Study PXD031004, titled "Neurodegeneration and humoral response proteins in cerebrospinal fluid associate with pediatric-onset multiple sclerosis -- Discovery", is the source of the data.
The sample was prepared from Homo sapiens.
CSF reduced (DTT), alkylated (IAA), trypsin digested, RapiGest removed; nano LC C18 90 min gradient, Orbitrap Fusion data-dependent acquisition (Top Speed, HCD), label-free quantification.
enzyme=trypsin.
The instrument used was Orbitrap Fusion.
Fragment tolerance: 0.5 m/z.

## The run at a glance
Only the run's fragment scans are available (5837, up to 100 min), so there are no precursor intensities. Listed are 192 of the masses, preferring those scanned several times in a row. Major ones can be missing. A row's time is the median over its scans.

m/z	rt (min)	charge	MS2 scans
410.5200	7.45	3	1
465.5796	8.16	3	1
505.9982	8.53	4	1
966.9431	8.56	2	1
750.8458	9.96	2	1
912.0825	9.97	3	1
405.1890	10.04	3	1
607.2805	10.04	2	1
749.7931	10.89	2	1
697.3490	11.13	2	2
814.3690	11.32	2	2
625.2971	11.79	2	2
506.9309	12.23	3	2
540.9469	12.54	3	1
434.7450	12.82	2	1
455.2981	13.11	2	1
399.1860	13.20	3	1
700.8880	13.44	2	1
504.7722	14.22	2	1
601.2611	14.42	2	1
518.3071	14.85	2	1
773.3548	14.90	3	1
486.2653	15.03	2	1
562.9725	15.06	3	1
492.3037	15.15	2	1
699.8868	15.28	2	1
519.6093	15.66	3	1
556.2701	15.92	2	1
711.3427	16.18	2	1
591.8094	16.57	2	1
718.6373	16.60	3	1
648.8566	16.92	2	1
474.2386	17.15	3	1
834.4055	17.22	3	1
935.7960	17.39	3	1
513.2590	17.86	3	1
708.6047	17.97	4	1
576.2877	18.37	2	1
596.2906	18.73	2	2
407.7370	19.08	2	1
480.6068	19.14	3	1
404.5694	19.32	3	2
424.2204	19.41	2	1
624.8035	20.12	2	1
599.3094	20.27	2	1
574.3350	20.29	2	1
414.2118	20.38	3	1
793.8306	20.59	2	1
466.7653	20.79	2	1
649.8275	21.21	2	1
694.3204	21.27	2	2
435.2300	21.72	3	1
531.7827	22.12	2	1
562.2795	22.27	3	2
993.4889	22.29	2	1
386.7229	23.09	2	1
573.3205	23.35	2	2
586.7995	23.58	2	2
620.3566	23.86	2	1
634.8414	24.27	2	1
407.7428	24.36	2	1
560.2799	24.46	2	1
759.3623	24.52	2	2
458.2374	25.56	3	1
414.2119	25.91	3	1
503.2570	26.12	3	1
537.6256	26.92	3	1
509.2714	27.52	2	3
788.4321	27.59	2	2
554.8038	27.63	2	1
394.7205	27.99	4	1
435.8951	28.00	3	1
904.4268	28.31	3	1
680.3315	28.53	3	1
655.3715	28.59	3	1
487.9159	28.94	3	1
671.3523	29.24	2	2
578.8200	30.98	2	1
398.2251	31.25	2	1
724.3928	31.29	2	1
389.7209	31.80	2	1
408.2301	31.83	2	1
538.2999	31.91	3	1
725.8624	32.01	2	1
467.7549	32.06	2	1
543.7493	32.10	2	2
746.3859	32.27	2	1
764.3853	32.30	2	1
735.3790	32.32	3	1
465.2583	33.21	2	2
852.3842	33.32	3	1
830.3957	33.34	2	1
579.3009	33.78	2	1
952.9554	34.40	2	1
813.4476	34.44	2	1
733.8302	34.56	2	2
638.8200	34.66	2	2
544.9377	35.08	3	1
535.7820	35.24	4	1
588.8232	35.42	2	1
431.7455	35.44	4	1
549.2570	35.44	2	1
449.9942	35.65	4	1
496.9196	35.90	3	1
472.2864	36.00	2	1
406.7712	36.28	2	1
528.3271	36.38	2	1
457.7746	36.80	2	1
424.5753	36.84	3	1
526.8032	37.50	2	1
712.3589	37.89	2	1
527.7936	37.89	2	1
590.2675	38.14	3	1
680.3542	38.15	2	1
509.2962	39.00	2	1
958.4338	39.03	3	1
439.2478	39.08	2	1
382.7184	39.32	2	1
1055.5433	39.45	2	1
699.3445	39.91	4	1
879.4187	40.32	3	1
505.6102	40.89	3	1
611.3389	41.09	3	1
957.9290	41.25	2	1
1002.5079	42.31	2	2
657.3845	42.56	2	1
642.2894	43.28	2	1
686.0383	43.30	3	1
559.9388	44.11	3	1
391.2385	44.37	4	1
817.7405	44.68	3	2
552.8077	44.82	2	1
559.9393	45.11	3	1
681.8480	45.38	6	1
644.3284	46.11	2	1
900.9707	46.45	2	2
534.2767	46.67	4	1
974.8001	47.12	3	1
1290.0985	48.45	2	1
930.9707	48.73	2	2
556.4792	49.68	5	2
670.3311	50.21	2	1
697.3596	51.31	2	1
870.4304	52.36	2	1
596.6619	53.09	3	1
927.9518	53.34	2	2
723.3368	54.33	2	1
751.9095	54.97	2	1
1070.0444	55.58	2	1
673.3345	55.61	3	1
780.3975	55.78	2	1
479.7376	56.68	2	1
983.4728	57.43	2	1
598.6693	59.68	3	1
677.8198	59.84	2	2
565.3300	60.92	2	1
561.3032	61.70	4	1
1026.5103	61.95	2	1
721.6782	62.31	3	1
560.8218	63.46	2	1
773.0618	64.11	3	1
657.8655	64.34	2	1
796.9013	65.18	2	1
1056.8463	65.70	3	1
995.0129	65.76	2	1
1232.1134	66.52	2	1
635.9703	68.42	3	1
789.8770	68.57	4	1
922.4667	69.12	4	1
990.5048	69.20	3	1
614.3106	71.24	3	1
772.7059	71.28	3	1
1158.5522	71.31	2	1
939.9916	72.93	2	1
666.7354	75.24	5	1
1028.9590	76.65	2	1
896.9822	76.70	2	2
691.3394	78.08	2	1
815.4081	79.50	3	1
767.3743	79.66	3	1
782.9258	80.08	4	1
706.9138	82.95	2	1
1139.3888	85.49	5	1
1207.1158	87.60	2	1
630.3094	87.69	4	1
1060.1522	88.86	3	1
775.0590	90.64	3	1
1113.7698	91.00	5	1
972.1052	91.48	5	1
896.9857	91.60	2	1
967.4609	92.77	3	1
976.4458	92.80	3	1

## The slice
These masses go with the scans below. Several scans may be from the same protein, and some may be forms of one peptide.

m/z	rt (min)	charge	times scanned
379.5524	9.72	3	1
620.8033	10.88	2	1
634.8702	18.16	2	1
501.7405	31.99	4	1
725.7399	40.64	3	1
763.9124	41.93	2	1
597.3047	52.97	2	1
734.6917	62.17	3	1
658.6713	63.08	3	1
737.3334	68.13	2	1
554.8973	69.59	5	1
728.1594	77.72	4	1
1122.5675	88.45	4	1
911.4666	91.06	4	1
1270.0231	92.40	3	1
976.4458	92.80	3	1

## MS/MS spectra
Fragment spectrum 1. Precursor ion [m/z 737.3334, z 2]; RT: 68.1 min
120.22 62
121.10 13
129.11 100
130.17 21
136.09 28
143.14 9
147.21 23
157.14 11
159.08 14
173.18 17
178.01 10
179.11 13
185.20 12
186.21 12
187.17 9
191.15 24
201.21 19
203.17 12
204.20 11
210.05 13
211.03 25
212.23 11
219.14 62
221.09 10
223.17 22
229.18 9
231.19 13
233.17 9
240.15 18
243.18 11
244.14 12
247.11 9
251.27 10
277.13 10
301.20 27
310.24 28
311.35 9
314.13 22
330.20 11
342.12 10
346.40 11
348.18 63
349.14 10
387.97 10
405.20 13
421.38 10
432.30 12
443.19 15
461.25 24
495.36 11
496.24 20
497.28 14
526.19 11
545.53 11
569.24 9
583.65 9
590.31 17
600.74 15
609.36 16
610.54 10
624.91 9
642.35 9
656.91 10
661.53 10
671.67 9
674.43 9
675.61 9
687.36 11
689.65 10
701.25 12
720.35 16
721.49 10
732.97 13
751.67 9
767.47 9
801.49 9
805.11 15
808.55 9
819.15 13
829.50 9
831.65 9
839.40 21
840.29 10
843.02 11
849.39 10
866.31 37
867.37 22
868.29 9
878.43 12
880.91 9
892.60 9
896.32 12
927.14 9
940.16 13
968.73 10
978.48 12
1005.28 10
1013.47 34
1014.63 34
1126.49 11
Peptide matches:
1. MESIEKMESDFK	highly likely
Protein: Gamma-tubulin complex component 5 (TUBGCP5, Q96RT8)
Ion assignments:
- 120.22: Imm-F
- 129.11: y1-H2O
- 147.21: y1
- 233.17: a2
- 243.18: b2-H2O
- 330.20: b3-H2O
- 348.18: b3
- 443.19: b4-H2O
- 461.25: b4
- 496.24: y4
- 590.31: b5
- 849.39: b7
- 978.48: b8
- 1013.47: y8
- 1126.49: y9

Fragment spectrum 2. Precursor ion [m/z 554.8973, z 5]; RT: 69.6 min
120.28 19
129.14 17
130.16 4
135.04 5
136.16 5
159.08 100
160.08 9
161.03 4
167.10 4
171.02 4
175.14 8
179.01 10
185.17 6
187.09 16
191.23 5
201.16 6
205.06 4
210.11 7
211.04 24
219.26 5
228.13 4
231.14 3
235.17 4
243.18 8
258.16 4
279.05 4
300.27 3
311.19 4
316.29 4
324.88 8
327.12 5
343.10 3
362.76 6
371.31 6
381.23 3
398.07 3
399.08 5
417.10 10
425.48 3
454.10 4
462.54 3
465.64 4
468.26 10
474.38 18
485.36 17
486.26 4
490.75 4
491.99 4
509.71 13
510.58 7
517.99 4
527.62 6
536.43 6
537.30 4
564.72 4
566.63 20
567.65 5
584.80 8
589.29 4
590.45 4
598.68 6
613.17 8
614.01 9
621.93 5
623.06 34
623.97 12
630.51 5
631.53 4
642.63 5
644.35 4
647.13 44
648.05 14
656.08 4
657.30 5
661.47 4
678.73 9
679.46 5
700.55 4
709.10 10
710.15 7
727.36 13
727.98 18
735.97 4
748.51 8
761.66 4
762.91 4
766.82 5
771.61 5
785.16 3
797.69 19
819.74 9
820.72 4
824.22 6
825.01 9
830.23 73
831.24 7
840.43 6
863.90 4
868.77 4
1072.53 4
Peptide matches:
1. SVPPFLRTHGFDGLDLAWLYPGRR	almost certain
Protein: Chitinase-3-like protein 1 (CHI3L1, P36222)
Ion assignments:
- 120.28: Imm-F
- 136.16: Imm-Y
- 159.08: Imm-W
- 175.14: y1
- 187.09: b2
- 468.26: y4-NH3
- 474.38: y7^2+
- 485.36: y4
- 486.26: y4 isotope
- 566.63: y9^2+
- 709.10: y12^2+
- 797.69: y20^3+ or b7
- 830.23: y21^3+

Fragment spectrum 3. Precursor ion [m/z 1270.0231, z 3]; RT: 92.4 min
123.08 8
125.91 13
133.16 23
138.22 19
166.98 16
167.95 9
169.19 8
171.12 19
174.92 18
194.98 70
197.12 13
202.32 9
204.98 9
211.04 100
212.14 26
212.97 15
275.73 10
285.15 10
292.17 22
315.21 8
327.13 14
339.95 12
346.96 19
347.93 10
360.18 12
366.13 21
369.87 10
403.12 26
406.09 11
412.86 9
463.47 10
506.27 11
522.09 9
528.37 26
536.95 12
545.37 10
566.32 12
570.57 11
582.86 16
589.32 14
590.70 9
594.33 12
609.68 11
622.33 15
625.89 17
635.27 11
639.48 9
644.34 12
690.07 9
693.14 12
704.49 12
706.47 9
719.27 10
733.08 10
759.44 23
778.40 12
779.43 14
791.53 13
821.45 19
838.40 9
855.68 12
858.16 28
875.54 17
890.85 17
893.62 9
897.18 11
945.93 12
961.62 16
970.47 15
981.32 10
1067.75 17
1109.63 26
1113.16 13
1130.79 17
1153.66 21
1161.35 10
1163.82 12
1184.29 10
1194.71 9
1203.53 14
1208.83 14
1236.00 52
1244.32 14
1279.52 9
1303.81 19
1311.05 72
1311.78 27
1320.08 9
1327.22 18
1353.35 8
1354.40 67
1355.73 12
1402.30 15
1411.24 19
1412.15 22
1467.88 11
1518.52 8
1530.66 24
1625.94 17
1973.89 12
Peptide matches:
1. SSTSPTTNVLLSPLSVATALSALSLGAEQRTESIIHR	highly likely
Protein: Pigment epithelium-derived factor (SERPINF1, P36955)
Ion assignments:
- 174.92: b2 or y1
- 506.27: y8^2+
- 570.57: y9^2+
- 644.34: b7-H2O
- 838.40: y7-NH3
- 855.68: y15^2+ or y7
- 875.54: b9
- 970.47: b10-H2O
- 1311.05: y25^2+
- 1354.40: y26^2+
- 1411.24: y27^2+

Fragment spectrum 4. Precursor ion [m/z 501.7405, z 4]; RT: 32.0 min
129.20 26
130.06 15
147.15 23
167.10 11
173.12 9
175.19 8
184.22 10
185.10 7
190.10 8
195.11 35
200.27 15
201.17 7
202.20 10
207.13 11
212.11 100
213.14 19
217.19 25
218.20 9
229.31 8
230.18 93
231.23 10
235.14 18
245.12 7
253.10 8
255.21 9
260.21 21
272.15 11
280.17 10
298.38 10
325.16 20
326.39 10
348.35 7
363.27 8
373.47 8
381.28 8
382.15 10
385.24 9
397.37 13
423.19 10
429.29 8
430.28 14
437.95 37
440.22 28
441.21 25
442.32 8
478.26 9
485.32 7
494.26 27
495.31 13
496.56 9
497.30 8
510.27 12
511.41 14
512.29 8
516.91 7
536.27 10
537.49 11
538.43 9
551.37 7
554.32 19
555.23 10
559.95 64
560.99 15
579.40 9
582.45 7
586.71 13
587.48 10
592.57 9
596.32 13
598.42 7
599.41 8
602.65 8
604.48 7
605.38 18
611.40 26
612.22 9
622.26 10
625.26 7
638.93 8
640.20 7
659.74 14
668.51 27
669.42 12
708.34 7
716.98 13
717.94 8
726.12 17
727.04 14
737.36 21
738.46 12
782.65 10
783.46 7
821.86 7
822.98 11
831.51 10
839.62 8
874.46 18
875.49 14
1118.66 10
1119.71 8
Peptide matches:
1. TQPNLDNCPFHDQPHLK	almost certain
Protein: Cystatin-C (CST3, P01034)
Ion assignments:
- 147.15: y1
- 212.11: b2-H2O
- 230.18: b2
- 260.21: y2
- 397.37: y3
- 423.19: b4-H2O
- 437.95: y7^2+
- 494.26: y4
- 497.30: parent-H2O^4+
- 511.41: y8^2+
- 536.27: b5-H2O
- 554.32: b5
- 559.95: y9^2+
- 605.38: y5-NH3
- 611.40: y10^2+
- 622.26: y5
- 625.26: b11-H2O^2+
- 668.51: y11^2+
- 726.12: y12^2+
- 737.36: y6
- 738.46: y6 isotope
- 782.65: y13^2+
- 839.62: y14^2+
- 874.46: y7
- 1118.66: y9
- 1119.71: y9 isotope

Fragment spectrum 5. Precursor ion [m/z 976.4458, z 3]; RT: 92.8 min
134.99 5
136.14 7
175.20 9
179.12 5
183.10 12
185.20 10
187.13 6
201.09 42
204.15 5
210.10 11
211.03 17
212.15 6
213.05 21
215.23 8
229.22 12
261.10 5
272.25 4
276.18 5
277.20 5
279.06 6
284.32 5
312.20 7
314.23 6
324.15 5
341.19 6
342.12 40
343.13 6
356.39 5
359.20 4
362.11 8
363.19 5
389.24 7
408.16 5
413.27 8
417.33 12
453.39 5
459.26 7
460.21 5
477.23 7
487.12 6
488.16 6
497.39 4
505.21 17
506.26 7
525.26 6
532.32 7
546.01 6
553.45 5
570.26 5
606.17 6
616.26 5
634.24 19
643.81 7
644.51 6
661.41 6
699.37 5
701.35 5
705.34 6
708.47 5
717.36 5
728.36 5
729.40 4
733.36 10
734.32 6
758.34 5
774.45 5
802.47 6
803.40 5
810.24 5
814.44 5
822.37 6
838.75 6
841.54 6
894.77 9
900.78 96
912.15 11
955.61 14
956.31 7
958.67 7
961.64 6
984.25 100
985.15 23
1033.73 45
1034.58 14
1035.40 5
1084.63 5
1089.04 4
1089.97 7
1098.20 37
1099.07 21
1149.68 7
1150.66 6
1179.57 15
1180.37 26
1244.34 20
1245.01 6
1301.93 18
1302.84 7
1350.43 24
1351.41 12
Peptide matches:
1. EVPDEYEVGSFMEEVRQELEDLER	almost certain
Protein: Dickkopf-related protein 3 (DKK3, Q9UBP4)
Ion assignments:
- 136.14: Imm-Y
- 175.20: y1
- 201.09: a2
- 211.03: b2-H2O
- 229.22: b2
- 417.33: y3
- 532.32: y4
- 570.26: b5
- 661.41: y5
- 733.36: b6
- 734.32: b6 isotope
- 774.45: y6
- 900.78: y22^3+
- 912.15: y14^2+
- 955.61: y15^2+
- 984.25: y16^2+
- 1033.73: y17^2+
- 1098.20: y18^2+
- 1179.57: y19^2+
- 1244.34: y20^2+
- 1301.93: y21^2+
- 1350.43: y22^2+

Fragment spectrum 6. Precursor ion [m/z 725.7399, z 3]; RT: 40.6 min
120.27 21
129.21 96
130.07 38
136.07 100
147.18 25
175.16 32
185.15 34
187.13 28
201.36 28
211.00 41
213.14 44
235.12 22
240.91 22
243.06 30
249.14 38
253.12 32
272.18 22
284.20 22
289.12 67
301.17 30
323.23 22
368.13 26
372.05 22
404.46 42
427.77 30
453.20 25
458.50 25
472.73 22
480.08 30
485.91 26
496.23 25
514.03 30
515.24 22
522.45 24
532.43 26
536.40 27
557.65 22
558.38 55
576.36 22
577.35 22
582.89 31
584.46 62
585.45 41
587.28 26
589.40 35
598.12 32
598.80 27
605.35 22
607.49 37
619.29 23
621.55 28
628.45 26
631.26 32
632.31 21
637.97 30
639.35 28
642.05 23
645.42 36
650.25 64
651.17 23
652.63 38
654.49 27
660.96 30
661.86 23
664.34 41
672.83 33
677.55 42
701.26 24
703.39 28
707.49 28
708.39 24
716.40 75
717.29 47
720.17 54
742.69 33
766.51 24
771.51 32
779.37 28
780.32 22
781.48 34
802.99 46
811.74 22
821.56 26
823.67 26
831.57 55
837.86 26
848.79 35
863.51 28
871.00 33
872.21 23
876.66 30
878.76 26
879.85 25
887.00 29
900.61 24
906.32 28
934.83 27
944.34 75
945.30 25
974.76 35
Peptide matches:
1. VKHDHTLSLTVLWLKDNR	almost certain
Protein: Neuronal cell adhesion molecule (NRCAM, Q92823)
Ion assignments:
- 175.16: y1
- 240.91: b4^2+
- 272.18: y2-NH3
- 289.12: y2
- 404.46: y3
- 532.43: y4
- 628.45: y5-NH3
- 645.42: y5
- 650.25: y16^3+
- 672.83: y11^2+ or b12^2+
- 720.17: parent-H2O^3+
- 831.57: y6 or b7
- 848.79: y14^2+
- 900.61: b8-H2O
- 906.32: y15^2+
- 944.34: b16^2+
- 974.76: y16^2+

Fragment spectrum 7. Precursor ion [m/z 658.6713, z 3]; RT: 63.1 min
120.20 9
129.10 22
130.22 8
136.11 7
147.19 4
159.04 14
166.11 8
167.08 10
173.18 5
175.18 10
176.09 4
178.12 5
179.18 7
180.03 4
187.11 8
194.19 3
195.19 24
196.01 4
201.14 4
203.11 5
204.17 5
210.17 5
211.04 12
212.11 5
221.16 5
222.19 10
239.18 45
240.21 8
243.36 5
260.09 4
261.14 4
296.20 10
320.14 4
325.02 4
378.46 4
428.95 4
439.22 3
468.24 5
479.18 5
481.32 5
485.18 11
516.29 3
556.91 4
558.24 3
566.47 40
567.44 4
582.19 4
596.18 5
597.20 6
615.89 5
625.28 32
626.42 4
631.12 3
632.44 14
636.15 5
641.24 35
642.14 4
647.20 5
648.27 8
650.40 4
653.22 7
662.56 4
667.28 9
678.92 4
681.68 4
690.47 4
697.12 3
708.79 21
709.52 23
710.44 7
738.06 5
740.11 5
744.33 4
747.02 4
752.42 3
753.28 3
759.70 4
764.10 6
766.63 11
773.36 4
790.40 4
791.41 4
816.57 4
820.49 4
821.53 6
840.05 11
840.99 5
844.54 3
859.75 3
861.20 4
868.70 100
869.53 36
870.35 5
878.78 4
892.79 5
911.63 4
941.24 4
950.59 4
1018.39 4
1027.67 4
Compared with scan 2, the neutral mass is about 796.46 Da lighter. The peaks in common include that scan's y1, y4, y9^2+ and y12^2+.
Peptide matches:
1. THGFDGLDLAWLYPGRR	almost certain
Protein: Chitinase-3-like protein 1 (CHI3L1, P36222)
Ion assignments:
- 120.20: Imm-F
- 136.11: Imm-Y
- 159.04: Imm-W
- 166.11: y2^2+
- 175.18: y1
- 211.04: a2
- 222.19: b4^2+
- 239.18: b2
- 296.20: b3
- 485.18: y4
- 558.24: b5
- 566.47: y9^2+
- 625.28: y16^3+
- 708.79: y12^2+
- 766.63: y13^2+
- 840.05: y14^2+
- 868.70: y15^2+
- 1027.67: b10

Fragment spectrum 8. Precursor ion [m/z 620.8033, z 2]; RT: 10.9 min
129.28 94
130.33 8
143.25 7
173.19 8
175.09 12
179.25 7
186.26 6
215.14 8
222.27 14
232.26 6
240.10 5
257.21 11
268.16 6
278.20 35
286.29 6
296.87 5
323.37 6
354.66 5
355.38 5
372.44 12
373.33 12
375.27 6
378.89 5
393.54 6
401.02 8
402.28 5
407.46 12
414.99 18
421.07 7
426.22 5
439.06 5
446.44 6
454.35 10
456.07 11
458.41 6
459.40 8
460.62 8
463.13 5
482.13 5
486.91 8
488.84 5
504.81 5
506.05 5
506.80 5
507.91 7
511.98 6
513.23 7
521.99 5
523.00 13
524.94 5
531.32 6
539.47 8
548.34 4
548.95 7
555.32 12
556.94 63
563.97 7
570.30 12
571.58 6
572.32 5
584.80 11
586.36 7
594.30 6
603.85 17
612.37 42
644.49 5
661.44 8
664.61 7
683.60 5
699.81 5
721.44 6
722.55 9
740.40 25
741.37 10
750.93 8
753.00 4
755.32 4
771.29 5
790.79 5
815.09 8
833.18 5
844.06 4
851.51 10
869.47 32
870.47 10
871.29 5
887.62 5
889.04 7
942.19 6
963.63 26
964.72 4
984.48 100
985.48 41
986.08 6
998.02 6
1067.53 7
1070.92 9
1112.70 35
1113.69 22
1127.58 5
Peptide matches:
1. KKDEGLYECR	almost certain
Protein: V-set and transmembrane domain-containing protein 2A (VSTM2A, Q8TAG5)
Ion assignments:
- 175.09: y1
- 240.10: b2-NH3
- 257.21: b2
- 278.20: y2
- 355.38: b3-NH3
- 372.44: b3
- 407.46: y3
- 556.94: y9^2+
- 570.30: y4
- 740.40: y6
- 741.37: y6 isotope
- 851.51: y7-H2O
- 869.47: y7
- 870.47: y7 isotope
- 963.63: b8
- 964.72: b8 isotope
- 984.48: y8
- 985.48: y8 isotope
- 1112.70: y9
- 1113.69: y9 isotope

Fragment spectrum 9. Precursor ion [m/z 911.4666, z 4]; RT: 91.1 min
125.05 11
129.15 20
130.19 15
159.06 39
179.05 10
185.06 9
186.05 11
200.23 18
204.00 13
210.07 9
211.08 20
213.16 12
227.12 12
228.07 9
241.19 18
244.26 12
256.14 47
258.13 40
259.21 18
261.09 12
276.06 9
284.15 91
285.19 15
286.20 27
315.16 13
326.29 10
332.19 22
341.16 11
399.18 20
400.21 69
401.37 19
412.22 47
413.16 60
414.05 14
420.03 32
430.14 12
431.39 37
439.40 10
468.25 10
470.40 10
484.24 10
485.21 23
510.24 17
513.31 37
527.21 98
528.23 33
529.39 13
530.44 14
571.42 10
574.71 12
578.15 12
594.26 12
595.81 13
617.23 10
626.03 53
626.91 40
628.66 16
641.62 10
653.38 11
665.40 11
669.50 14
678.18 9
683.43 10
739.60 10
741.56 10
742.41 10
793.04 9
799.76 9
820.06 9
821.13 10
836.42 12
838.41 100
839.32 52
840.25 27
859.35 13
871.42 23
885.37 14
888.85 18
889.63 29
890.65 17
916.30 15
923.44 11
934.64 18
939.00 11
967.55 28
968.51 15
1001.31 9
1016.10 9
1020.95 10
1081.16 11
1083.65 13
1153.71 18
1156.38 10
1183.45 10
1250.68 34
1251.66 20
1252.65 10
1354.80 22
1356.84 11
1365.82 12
Peptide matches:
1. WVNLPEESLLRPAYVVPWQDPWEPFYVAGGK	almost certain
Protein: Beta-1,4-glucuronyltransferase 1 (B4GAT1, O43505)
Ion assignments:
- 129.15: y1-H2O
- 159.06: Imm-W
- 258.13: a2
- 261.09: y3
- 286.20: b2
- 315.16: y4-NH3
- 332.19: y4
- 400.21: b3
- 401.37: b3 isotope
- 420.03: y8^2+
- 431.39: y5
- 484.24: y9^2+
- 513.31: b4
- 594.26: y6
- 626.03: y11^2+
- 669.50: b11^2+
- 683.43: y12^2+
- 741.56: y7
- 838.41: y8
- 839.32: y8 isotope
- 967.55: y9
- 968.51: y9 isotope
- 1250.68: y11
- 1251.66: y11 isotope
- 1365.82: y12

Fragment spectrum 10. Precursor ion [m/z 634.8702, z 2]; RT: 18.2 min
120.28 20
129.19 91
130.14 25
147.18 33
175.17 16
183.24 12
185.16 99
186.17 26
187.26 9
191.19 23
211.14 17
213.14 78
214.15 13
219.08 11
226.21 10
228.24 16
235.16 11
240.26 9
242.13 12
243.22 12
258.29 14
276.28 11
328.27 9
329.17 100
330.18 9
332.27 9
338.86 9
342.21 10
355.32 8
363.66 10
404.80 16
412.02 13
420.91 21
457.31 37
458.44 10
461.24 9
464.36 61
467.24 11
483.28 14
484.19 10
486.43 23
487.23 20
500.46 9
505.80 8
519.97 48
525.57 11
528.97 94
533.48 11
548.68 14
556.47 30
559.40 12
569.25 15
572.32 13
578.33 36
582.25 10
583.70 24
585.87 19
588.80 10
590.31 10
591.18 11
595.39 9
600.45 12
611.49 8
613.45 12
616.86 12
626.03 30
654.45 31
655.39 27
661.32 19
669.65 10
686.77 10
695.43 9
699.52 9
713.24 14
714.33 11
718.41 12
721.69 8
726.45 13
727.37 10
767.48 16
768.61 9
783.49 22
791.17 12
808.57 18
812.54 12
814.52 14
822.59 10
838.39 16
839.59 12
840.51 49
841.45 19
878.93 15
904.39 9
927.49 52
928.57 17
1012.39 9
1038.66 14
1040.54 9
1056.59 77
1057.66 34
Peptide matches:
1. QLSNLLNLPTR	highly likely
Protein: Zinc finger homeobox protein 3 (ZFHX3, Q15911)
Ion assignments:
- 175.17: y1
- 242.13: b2
- 276.28: y2
- 329.17: b3
- 486.43: y4
- 556.47: b5
- 600.45: y5
- 626.03: parent-H2O^2+
- 783.49: b7

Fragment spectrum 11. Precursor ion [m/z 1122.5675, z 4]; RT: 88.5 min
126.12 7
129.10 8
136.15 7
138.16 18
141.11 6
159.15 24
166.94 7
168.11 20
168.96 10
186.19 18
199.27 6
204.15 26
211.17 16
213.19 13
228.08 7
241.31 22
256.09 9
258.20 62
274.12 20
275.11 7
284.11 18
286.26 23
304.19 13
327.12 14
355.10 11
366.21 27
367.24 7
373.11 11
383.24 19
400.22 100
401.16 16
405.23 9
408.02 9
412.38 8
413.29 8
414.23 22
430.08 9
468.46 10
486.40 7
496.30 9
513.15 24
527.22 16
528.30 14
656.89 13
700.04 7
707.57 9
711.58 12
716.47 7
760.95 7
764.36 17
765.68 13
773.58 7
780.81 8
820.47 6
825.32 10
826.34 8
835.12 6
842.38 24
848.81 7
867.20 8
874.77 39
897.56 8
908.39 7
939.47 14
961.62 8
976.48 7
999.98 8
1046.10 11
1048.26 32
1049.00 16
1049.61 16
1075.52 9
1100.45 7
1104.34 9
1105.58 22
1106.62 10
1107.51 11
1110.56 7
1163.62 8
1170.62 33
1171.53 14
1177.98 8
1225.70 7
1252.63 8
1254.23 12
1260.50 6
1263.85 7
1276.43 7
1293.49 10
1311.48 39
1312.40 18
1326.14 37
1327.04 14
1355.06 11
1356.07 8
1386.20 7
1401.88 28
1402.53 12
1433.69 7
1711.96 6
Compared with scan 9, this peptide measures about 844.40 Da heavier. The peaks in common include that scan's b2, b3 and b4.
Peptide matches:
1. WVNLPEESLLRPAYVVPWQDPWEPFYVAGGKVPTFDER	highly likely
Protein: Beta-1,4-glucuronyltransferase 1 (B4GAT1, O43505)
Ion assignments:
- 136.15: Imm-Y
- 159.15: Imm-W
- 258.20: a2
- 286.26: b2
- 304.19: y2
- 400.22: b3
- 401.16: b3 isotope
- 496.30: b4-NH3 or y8^2+
- 513.15: b4
- 764.36: y6
- 835.12: b14^2+
- 842.38: y21^3+ or y15^2+
- 874.77: y22^3+
- 1048.26: y18^2+ or y9
- 1075.52: b18^2+
- 1105.58: y10 or y19^2+
- 1163.62: b10-H2O
- 1293.49: y33^3+
- 1311.48: y22^2+
- 1326.14: y34^3+

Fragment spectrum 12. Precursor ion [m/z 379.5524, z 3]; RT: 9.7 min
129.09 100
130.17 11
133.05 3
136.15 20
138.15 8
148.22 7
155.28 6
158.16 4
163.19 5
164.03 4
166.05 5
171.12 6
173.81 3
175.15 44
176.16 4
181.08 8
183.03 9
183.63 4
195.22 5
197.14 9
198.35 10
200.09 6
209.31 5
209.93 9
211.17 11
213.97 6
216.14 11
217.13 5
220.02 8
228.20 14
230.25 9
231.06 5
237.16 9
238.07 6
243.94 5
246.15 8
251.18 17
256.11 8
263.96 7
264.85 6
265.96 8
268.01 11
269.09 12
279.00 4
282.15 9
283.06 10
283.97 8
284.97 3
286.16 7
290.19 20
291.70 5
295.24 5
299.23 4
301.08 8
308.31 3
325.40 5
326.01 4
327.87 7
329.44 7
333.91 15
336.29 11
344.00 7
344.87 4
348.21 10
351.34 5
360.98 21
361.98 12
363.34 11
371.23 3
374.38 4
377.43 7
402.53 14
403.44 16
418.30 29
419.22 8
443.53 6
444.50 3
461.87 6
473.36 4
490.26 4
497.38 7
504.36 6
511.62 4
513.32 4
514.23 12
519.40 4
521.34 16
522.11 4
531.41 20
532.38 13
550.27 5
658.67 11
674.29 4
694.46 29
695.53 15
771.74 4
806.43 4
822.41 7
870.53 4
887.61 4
Peptide matches:
1. SKVQYLKDR	highly likely
2. KVSSGFSGVIR	less likely
The fragments do not clearly separate these candidates.
Protein: Chitinase-3-like protein 1 (CHI3L1, P36222)
Ion assignments for the leading candidate:
- 136.15: Imm-Y
- 175.15: y1
- 216.14: b2
- 290.19: y2
- 418.30: y3
- 419.22: y3 isotope
- 531.41: y4
- 694.46: y5
- 695.53: y5 isotope
- 822.41: y6

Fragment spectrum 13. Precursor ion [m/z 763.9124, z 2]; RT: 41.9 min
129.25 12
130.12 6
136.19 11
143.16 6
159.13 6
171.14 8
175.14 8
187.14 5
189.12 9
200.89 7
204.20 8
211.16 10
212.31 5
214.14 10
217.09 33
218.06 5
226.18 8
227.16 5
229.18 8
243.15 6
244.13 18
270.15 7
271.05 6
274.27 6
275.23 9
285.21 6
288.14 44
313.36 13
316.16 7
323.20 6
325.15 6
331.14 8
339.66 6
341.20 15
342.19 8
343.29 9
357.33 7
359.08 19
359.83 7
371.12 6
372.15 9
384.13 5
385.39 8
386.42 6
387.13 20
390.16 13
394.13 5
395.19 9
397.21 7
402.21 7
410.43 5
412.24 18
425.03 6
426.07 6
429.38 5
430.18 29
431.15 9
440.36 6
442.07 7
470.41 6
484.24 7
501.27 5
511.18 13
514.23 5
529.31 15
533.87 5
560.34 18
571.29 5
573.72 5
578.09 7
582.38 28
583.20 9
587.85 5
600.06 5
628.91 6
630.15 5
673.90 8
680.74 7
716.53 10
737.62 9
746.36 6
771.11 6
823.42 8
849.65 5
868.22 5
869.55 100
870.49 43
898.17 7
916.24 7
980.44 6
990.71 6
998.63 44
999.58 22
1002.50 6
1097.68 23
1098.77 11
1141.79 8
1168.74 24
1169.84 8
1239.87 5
Peptide matches:
1. SEAAAVQ(deam)PVIGISQR	highly likely
Protein: Phosphoinositide-3-kinase-interacting protein 1 (PIK3IP1, Q96FE7)
Ion assignments:
- 175.14: y1
- 189.12: a2
- 217.09: b2
- 270.15: b3-H2O
- 285.21: y2-H2O
- 288.14: b3
- 331.14: a4
- 341.20: b4-H2O
- 359.08: b4
- 372.15: y3-H2O
- 390.16: y3
- 402.21: a5
- 412.24: b5-H2O
- 430.18: b5
- 431.15: b5 isotope
- 501.27: a6
- 511.18: b6-H2O
- 529.31: b6
- 560.34: y5
- 869.55: y8
- 870.49: y8 isotope
- 998.63: y9
- 999.58: y9 isotope
- 1097.68: y10
- 1098.77: y10 isotope
- 1168.74: y11
- 1169.84: y11 isotope
- 1239.87: y12

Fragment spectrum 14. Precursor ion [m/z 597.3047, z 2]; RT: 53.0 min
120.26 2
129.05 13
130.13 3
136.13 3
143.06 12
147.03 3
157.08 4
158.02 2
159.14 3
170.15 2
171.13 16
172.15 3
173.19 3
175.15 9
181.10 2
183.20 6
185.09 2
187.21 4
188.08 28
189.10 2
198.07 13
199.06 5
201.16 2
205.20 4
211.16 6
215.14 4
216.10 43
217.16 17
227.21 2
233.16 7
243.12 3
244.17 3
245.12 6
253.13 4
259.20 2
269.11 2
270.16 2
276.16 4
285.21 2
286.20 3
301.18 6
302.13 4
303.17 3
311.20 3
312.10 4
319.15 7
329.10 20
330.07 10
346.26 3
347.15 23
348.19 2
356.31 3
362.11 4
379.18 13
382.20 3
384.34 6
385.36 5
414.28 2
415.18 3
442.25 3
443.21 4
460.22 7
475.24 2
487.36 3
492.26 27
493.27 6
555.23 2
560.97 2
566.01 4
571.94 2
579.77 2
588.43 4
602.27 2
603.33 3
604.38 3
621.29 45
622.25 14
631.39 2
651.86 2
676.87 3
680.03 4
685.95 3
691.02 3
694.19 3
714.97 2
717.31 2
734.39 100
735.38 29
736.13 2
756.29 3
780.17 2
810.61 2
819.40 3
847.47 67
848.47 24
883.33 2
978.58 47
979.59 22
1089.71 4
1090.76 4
Peptide matches:
1. SQIMNC(cam)LLSK	almost certain
Protein: Interferon-induced very large GTPase 1 (GVINP1, Q7Z2Y8)
Ion assignments:
- 129.05: y1-H2O
- 147.03: y1
- 188.08: a2
- 198.07: b2-H2O
- 216.10: b2
- 301.18: a3
- 311.20: b3-H2O
- 312.10: b3-NH3
- 329.10: b3
- 347.15: y3
- 603.33: y5-NH3
- 734.39: y6
- 735.38: y6 isotope
- 847.47: b7
- 848.47: b7 isotope
- 978.58: y8
- 979.59: y8 isotope

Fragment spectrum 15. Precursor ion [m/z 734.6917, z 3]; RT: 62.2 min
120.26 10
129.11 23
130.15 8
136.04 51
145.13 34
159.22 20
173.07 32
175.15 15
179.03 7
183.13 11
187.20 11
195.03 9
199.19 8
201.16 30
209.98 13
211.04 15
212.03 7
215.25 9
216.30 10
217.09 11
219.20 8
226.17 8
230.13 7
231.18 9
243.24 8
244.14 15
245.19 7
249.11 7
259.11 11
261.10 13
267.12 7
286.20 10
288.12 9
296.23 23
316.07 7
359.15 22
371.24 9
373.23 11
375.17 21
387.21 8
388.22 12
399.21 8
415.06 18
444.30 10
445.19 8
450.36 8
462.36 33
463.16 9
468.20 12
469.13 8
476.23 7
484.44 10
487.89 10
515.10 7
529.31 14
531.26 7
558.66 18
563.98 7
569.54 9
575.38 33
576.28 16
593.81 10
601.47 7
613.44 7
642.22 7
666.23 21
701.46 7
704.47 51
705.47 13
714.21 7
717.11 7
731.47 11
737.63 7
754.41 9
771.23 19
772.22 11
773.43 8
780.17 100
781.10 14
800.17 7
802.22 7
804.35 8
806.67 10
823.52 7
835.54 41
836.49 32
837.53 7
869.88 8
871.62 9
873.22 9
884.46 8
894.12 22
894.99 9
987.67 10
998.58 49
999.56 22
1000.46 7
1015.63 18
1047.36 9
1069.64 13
Peptide matches:
1. VTITADESTNTAYMELSSLR	almost certain
Ion assignments:
- 136.04: Imm-Y
- 173.07: a2
- 175.15: y1
- 183.13: b2-H2O
- 201.16: b2
- 286.20: a3
- 288.12: y2
- 296.23: b3-H2O
- 375.17: y3
- 444.30: y4-H2O
- 462.36: y4
- 575.38: y5
- 576.28: y5 isotope
- 601.47: b6
- 704.47: y6
- 705.47: y6 isotope
- 835.54: y7
- 998.58: y8
- 999.56: y8 isotope
- 1069.64: y9

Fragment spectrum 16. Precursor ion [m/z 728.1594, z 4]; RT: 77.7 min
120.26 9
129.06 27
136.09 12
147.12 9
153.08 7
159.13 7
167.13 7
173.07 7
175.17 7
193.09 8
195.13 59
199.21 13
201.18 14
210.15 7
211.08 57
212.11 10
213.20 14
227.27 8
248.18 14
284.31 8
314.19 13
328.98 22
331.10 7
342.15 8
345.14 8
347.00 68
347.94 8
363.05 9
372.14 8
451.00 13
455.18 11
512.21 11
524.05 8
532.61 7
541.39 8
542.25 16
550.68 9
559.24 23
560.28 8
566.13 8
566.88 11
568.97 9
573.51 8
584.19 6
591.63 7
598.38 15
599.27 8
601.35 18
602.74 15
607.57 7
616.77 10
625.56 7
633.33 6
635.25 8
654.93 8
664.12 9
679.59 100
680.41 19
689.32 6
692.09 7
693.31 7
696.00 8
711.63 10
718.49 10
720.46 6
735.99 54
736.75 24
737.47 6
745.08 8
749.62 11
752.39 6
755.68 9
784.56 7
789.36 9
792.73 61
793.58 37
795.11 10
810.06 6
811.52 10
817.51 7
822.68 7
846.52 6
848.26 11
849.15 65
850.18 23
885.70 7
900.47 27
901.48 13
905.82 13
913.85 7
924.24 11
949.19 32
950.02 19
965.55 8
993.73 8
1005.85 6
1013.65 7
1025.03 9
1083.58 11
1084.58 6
Peptide matches:
1. STKEIPDEISILLLGVAHFKGQWVTK	almost certain
Protein: Pigment epithelium-derived factor (SERPINF1, P36955)
Ion assignments:
- 120.26: Imm-F
- 129.06: y1-H2O
- 147.12: y1
- 248.18: y2
- 347.00: y3
- 451.00: b8^2+
- 550.68: b10^2+
- 559.24: b5
- 560.28: b5 isotope
- 601.35: y10^2+
- 664.12: b12^2+
- 679.59: y12^2+
- 711.63: b13-H2O^2+
- 718.49: y6
- 720.46: b13^2+
- 735.99: y13^2+
- 792.73: y14^2+
- 846.52: y7
- 849.15: y15^2+
- 900.47: b8
- 901.48: b8 isotope
- 905.82: y16^2+
- 949.19: y17^2+
- 1005.85: y18^2+
- 1013.65: b9
- 1083.58: b10-NH3
- 1084.58: b10-NH3 isotope

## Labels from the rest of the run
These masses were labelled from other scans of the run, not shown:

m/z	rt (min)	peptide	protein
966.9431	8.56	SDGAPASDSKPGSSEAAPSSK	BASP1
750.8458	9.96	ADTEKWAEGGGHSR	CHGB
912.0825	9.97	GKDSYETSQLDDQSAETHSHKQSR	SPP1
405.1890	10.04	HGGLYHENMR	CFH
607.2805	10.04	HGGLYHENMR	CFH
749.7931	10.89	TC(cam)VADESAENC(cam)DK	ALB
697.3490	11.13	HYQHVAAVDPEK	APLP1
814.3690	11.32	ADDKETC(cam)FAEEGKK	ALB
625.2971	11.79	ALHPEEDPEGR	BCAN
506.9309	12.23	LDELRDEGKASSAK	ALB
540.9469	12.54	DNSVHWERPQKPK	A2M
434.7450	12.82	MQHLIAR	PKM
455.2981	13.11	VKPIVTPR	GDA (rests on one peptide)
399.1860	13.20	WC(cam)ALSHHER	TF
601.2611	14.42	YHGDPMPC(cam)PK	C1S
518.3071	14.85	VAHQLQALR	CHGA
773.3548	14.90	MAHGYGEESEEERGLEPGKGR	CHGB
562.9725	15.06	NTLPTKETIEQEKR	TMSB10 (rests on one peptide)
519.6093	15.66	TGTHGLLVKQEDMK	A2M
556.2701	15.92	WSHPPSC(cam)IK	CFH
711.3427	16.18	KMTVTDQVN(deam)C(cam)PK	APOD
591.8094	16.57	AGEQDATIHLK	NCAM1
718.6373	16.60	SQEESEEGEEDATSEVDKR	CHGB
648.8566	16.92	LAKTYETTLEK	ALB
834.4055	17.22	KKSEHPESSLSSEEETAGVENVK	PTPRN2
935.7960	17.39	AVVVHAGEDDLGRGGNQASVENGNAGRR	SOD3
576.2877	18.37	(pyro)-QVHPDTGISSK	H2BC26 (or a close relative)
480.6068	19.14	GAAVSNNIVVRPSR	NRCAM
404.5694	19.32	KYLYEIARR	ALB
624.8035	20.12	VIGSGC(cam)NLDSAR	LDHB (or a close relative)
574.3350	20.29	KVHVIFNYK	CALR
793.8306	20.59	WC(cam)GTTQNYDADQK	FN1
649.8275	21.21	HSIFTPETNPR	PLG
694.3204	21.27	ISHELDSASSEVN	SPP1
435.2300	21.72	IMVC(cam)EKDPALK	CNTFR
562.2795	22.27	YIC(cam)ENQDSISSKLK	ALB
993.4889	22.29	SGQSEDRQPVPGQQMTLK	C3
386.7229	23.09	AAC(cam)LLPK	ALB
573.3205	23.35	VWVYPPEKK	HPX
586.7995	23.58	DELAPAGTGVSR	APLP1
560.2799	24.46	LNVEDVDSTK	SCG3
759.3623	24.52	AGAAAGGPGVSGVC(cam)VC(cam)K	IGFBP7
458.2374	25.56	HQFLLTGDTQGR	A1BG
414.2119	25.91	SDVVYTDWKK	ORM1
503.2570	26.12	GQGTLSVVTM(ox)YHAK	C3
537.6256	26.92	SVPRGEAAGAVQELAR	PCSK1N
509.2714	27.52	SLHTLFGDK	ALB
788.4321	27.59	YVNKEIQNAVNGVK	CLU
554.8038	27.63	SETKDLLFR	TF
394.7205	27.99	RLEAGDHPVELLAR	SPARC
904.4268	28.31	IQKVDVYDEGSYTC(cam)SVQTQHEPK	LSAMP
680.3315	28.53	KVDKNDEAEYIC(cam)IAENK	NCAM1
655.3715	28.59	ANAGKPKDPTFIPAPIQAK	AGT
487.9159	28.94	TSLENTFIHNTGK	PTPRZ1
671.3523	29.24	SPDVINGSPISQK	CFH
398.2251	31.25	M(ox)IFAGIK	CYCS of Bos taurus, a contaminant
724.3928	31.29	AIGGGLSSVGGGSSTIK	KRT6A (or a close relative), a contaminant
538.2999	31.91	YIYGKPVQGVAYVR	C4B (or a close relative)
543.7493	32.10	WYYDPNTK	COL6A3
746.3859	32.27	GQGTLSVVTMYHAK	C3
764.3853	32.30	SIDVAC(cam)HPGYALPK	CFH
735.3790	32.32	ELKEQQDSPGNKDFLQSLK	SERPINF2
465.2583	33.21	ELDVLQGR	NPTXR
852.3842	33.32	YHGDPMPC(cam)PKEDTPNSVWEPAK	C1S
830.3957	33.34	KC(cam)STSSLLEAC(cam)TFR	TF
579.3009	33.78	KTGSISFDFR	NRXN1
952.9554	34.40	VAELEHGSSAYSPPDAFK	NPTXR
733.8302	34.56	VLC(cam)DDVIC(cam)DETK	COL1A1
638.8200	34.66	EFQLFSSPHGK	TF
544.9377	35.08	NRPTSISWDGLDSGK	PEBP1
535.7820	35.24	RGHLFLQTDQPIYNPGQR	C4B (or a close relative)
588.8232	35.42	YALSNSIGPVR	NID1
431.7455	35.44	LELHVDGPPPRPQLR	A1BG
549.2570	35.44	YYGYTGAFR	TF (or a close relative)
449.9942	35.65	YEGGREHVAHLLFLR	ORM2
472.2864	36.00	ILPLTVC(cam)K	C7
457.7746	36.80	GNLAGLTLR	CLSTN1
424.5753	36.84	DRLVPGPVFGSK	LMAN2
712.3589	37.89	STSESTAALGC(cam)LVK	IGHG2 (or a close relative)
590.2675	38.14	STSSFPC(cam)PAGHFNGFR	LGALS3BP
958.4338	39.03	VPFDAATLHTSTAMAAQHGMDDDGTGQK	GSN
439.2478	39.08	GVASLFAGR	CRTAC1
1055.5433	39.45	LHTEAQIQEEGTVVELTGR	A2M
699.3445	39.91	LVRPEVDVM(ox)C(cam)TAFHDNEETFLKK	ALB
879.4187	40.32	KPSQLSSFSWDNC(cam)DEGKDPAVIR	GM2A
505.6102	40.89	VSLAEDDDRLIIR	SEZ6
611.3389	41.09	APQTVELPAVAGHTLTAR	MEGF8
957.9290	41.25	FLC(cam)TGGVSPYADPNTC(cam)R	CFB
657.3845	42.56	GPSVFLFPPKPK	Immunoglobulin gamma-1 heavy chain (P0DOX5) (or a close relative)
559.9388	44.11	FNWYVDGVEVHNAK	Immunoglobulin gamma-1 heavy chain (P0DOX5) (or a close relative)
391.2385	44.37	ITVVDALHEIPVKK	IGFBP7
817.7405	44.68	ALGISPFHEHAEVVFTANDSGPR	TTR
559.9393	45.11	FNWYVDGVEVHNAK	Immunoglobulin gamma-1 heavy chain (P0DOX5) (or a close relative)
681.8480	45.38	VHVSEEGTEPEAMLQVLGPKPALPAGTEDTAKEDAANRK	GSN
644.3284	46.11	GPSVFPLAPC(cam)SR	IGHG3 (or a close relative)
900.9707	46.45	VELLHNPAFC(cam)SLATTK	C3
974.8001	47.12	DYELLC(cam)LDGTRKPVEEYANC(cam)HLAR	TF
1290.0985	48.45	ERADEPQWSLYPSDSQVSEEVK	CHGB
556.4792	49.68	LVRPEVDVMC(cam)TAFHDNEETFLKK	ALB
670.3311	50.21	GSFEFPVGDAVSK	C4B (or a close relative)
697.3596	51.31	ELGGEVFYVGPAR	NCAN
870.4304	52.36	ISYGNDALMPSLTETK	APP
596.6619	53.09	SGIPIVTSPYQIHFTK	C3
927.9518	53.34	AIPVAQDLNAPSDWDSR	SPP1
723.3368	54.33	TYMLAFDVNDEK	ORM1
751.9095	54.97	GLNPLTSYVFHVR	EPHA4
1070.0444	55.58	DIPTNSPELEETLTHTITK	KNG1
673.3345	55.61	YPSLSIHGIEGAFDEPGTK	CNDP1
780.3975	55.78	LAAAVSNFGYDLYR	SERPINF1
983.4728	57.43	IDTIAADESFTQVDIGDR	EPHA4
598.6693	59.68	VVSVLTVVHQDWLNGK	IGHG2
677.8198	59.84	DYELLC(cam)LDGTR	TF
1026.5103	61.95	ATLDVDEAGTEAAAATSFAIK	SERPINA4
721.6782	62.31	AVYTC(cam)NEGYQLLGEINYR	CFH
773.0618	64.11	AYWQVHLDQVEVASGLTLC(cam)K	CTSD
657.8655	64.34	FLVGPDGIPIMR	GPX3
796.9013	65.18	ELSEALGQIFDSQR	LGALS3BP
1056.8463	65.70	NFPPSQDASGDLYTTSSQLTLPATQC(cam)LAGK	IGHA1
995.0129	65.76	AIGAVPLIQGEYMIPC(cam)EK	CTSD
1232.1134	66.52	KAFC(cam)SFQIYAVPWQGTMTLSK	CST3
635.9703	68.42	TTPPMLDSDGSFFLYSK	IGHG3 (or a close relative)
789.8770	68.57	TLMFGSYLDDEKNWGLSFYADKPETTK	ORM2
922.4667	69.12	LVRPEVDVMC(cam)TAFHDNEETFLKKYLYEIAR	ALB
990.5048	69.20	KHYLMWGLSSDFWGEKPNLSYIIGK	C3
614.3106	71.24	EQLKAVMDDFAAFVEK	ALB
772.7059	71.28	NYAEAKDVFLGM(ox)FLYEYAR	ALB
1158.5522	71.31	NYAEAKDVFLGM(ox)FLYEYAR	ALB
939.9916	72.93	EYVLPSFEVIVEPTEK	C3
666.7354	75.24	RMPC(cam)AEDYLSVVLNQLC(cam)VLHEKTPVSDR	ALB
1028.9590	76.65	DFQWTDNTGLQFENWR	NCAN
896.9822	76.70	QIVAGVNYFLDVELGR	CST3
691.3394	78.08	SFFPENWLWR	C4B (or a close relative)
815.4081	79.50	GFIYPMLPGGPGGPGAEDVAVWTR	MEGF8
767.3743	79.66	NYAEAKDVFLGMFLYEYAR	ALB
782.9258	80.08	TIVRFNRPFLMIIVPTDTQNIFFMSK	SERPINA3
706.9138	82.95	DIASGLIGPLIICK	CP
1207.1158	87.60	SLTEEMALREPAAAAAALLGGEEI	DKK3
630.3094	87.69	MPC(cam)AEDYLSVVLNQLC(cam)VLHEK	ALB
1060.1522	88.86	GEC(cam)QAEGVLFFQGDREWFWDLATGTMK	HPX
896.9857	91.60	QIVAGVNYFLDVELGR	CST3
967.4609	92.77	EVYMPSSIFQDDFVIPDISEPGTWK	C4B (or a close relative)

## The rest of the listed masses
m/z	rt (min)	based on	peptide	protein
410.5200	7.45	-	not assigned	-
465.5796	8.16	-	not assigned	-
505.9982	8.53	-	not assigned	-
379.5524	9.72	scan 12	SKVQYLKDR	CHI3L1
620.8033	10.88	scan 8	KKDEGLYECR	VSTM2A
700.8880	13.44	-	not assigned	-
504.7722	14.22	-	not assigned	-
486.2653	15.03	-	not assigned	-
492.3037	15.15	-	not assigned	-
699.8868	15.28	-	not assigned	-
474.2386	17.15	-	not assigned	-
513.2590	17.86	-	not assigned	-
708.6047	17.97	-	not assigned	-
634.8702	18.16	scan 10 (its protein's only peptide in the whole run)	QLSNLLNLPTR	ZFHX3 (rests on one peptide)
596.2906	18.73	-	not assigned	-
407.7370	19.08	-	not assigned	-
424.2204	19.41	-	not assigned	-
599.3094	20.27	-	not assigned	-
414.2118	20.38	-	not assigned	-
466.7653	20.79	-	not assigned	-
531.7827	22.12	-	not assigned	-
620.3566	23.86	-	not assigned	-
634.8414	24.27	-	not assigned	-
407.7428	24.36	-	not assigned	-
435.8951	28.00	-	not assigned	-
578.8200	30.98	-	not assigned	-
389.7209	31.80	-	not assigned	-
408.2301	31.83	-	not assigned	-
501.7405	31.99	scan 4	TQPNLDNCPFHDQPHLK	CST3
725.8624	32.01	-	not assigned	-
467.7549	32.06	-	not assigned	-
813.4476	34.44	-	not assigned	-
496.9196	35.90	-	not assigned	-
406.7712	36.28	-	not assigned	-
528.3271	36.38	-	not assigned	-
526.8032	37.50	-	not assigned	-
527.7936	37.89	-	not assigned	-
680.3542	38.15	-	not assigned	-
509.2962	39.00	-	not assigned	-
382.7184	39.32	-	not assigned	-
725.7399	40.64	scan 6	VKHDHTLSLTVLWLKDNR	NRCAM
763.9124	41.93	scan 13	SEAAAVQ(deam)PVIGISQR	PIK3IP1
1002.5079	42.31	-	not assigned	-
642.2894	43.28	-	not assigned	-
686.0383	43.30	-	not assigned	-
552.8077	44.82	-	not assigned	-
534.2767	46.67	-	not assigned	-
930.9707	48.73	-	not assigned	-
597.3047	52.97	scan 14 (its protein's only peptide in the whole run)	SQIMNC(cam)LLSK	GVINP1 (rests on one peptide)
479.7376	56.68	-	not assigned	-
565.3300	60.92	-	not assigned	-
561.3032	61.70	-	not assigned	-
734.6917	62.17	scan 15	VTITADESTNTAYMELSSLR	-
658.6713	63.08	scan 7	THGFDGLDLAWLYPGRR	CHI3L1
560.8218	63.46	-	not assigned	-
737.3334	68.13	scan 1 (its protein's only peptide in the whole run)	MESIEKMESDFK	TUBGCP5 (rests on one peptide)
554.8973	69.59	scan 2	SVPPFLRTHGFDGLDLAWLYPGRR	CHI3L1
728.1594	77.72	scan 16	STKEIPDEISILLLGVAHFKGQWVTK	SERPINF1
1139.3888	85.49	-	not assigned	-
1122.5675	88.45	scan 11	WVNLPEESLLRPAYVVPWQDPWEPFYVAGGKVPTFDER	B4GAT1
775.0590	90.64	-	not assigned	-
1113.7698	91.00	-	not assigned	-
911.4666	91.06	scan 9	WVNLPEESLLRPAYVVPWQDPWEPFYVAGGK	B4GAT1
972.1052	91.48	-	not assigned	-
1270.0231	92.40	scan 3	SSTSPTTNVLLSPLSVATALSALSLGAEQRTESIIHR	SERPINF1
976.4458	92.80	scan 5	EVPDEYEVGSFMEEVRQELEDLER	DKK3

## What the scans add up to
- Scans 2, 7 and 12: 3 peptides of Chitinase-3-like protein 1 (CHI3L1, P36222). These scans cover residues 122-145 and 336-344 of its 383 residues.
- Scans 3 and 16: 2 peptides of Pigment epithelium-derived factor (SERPINF1, P36955). These scans cover residues 70-106 and 195-220 of its 418 residues.
- Scans 9 and 11: 2 peptides of Beta-1,4-glucuronyltransferase 1 (B4GAT1, O43505). These scans cover residues 304-341 of its 415 residues.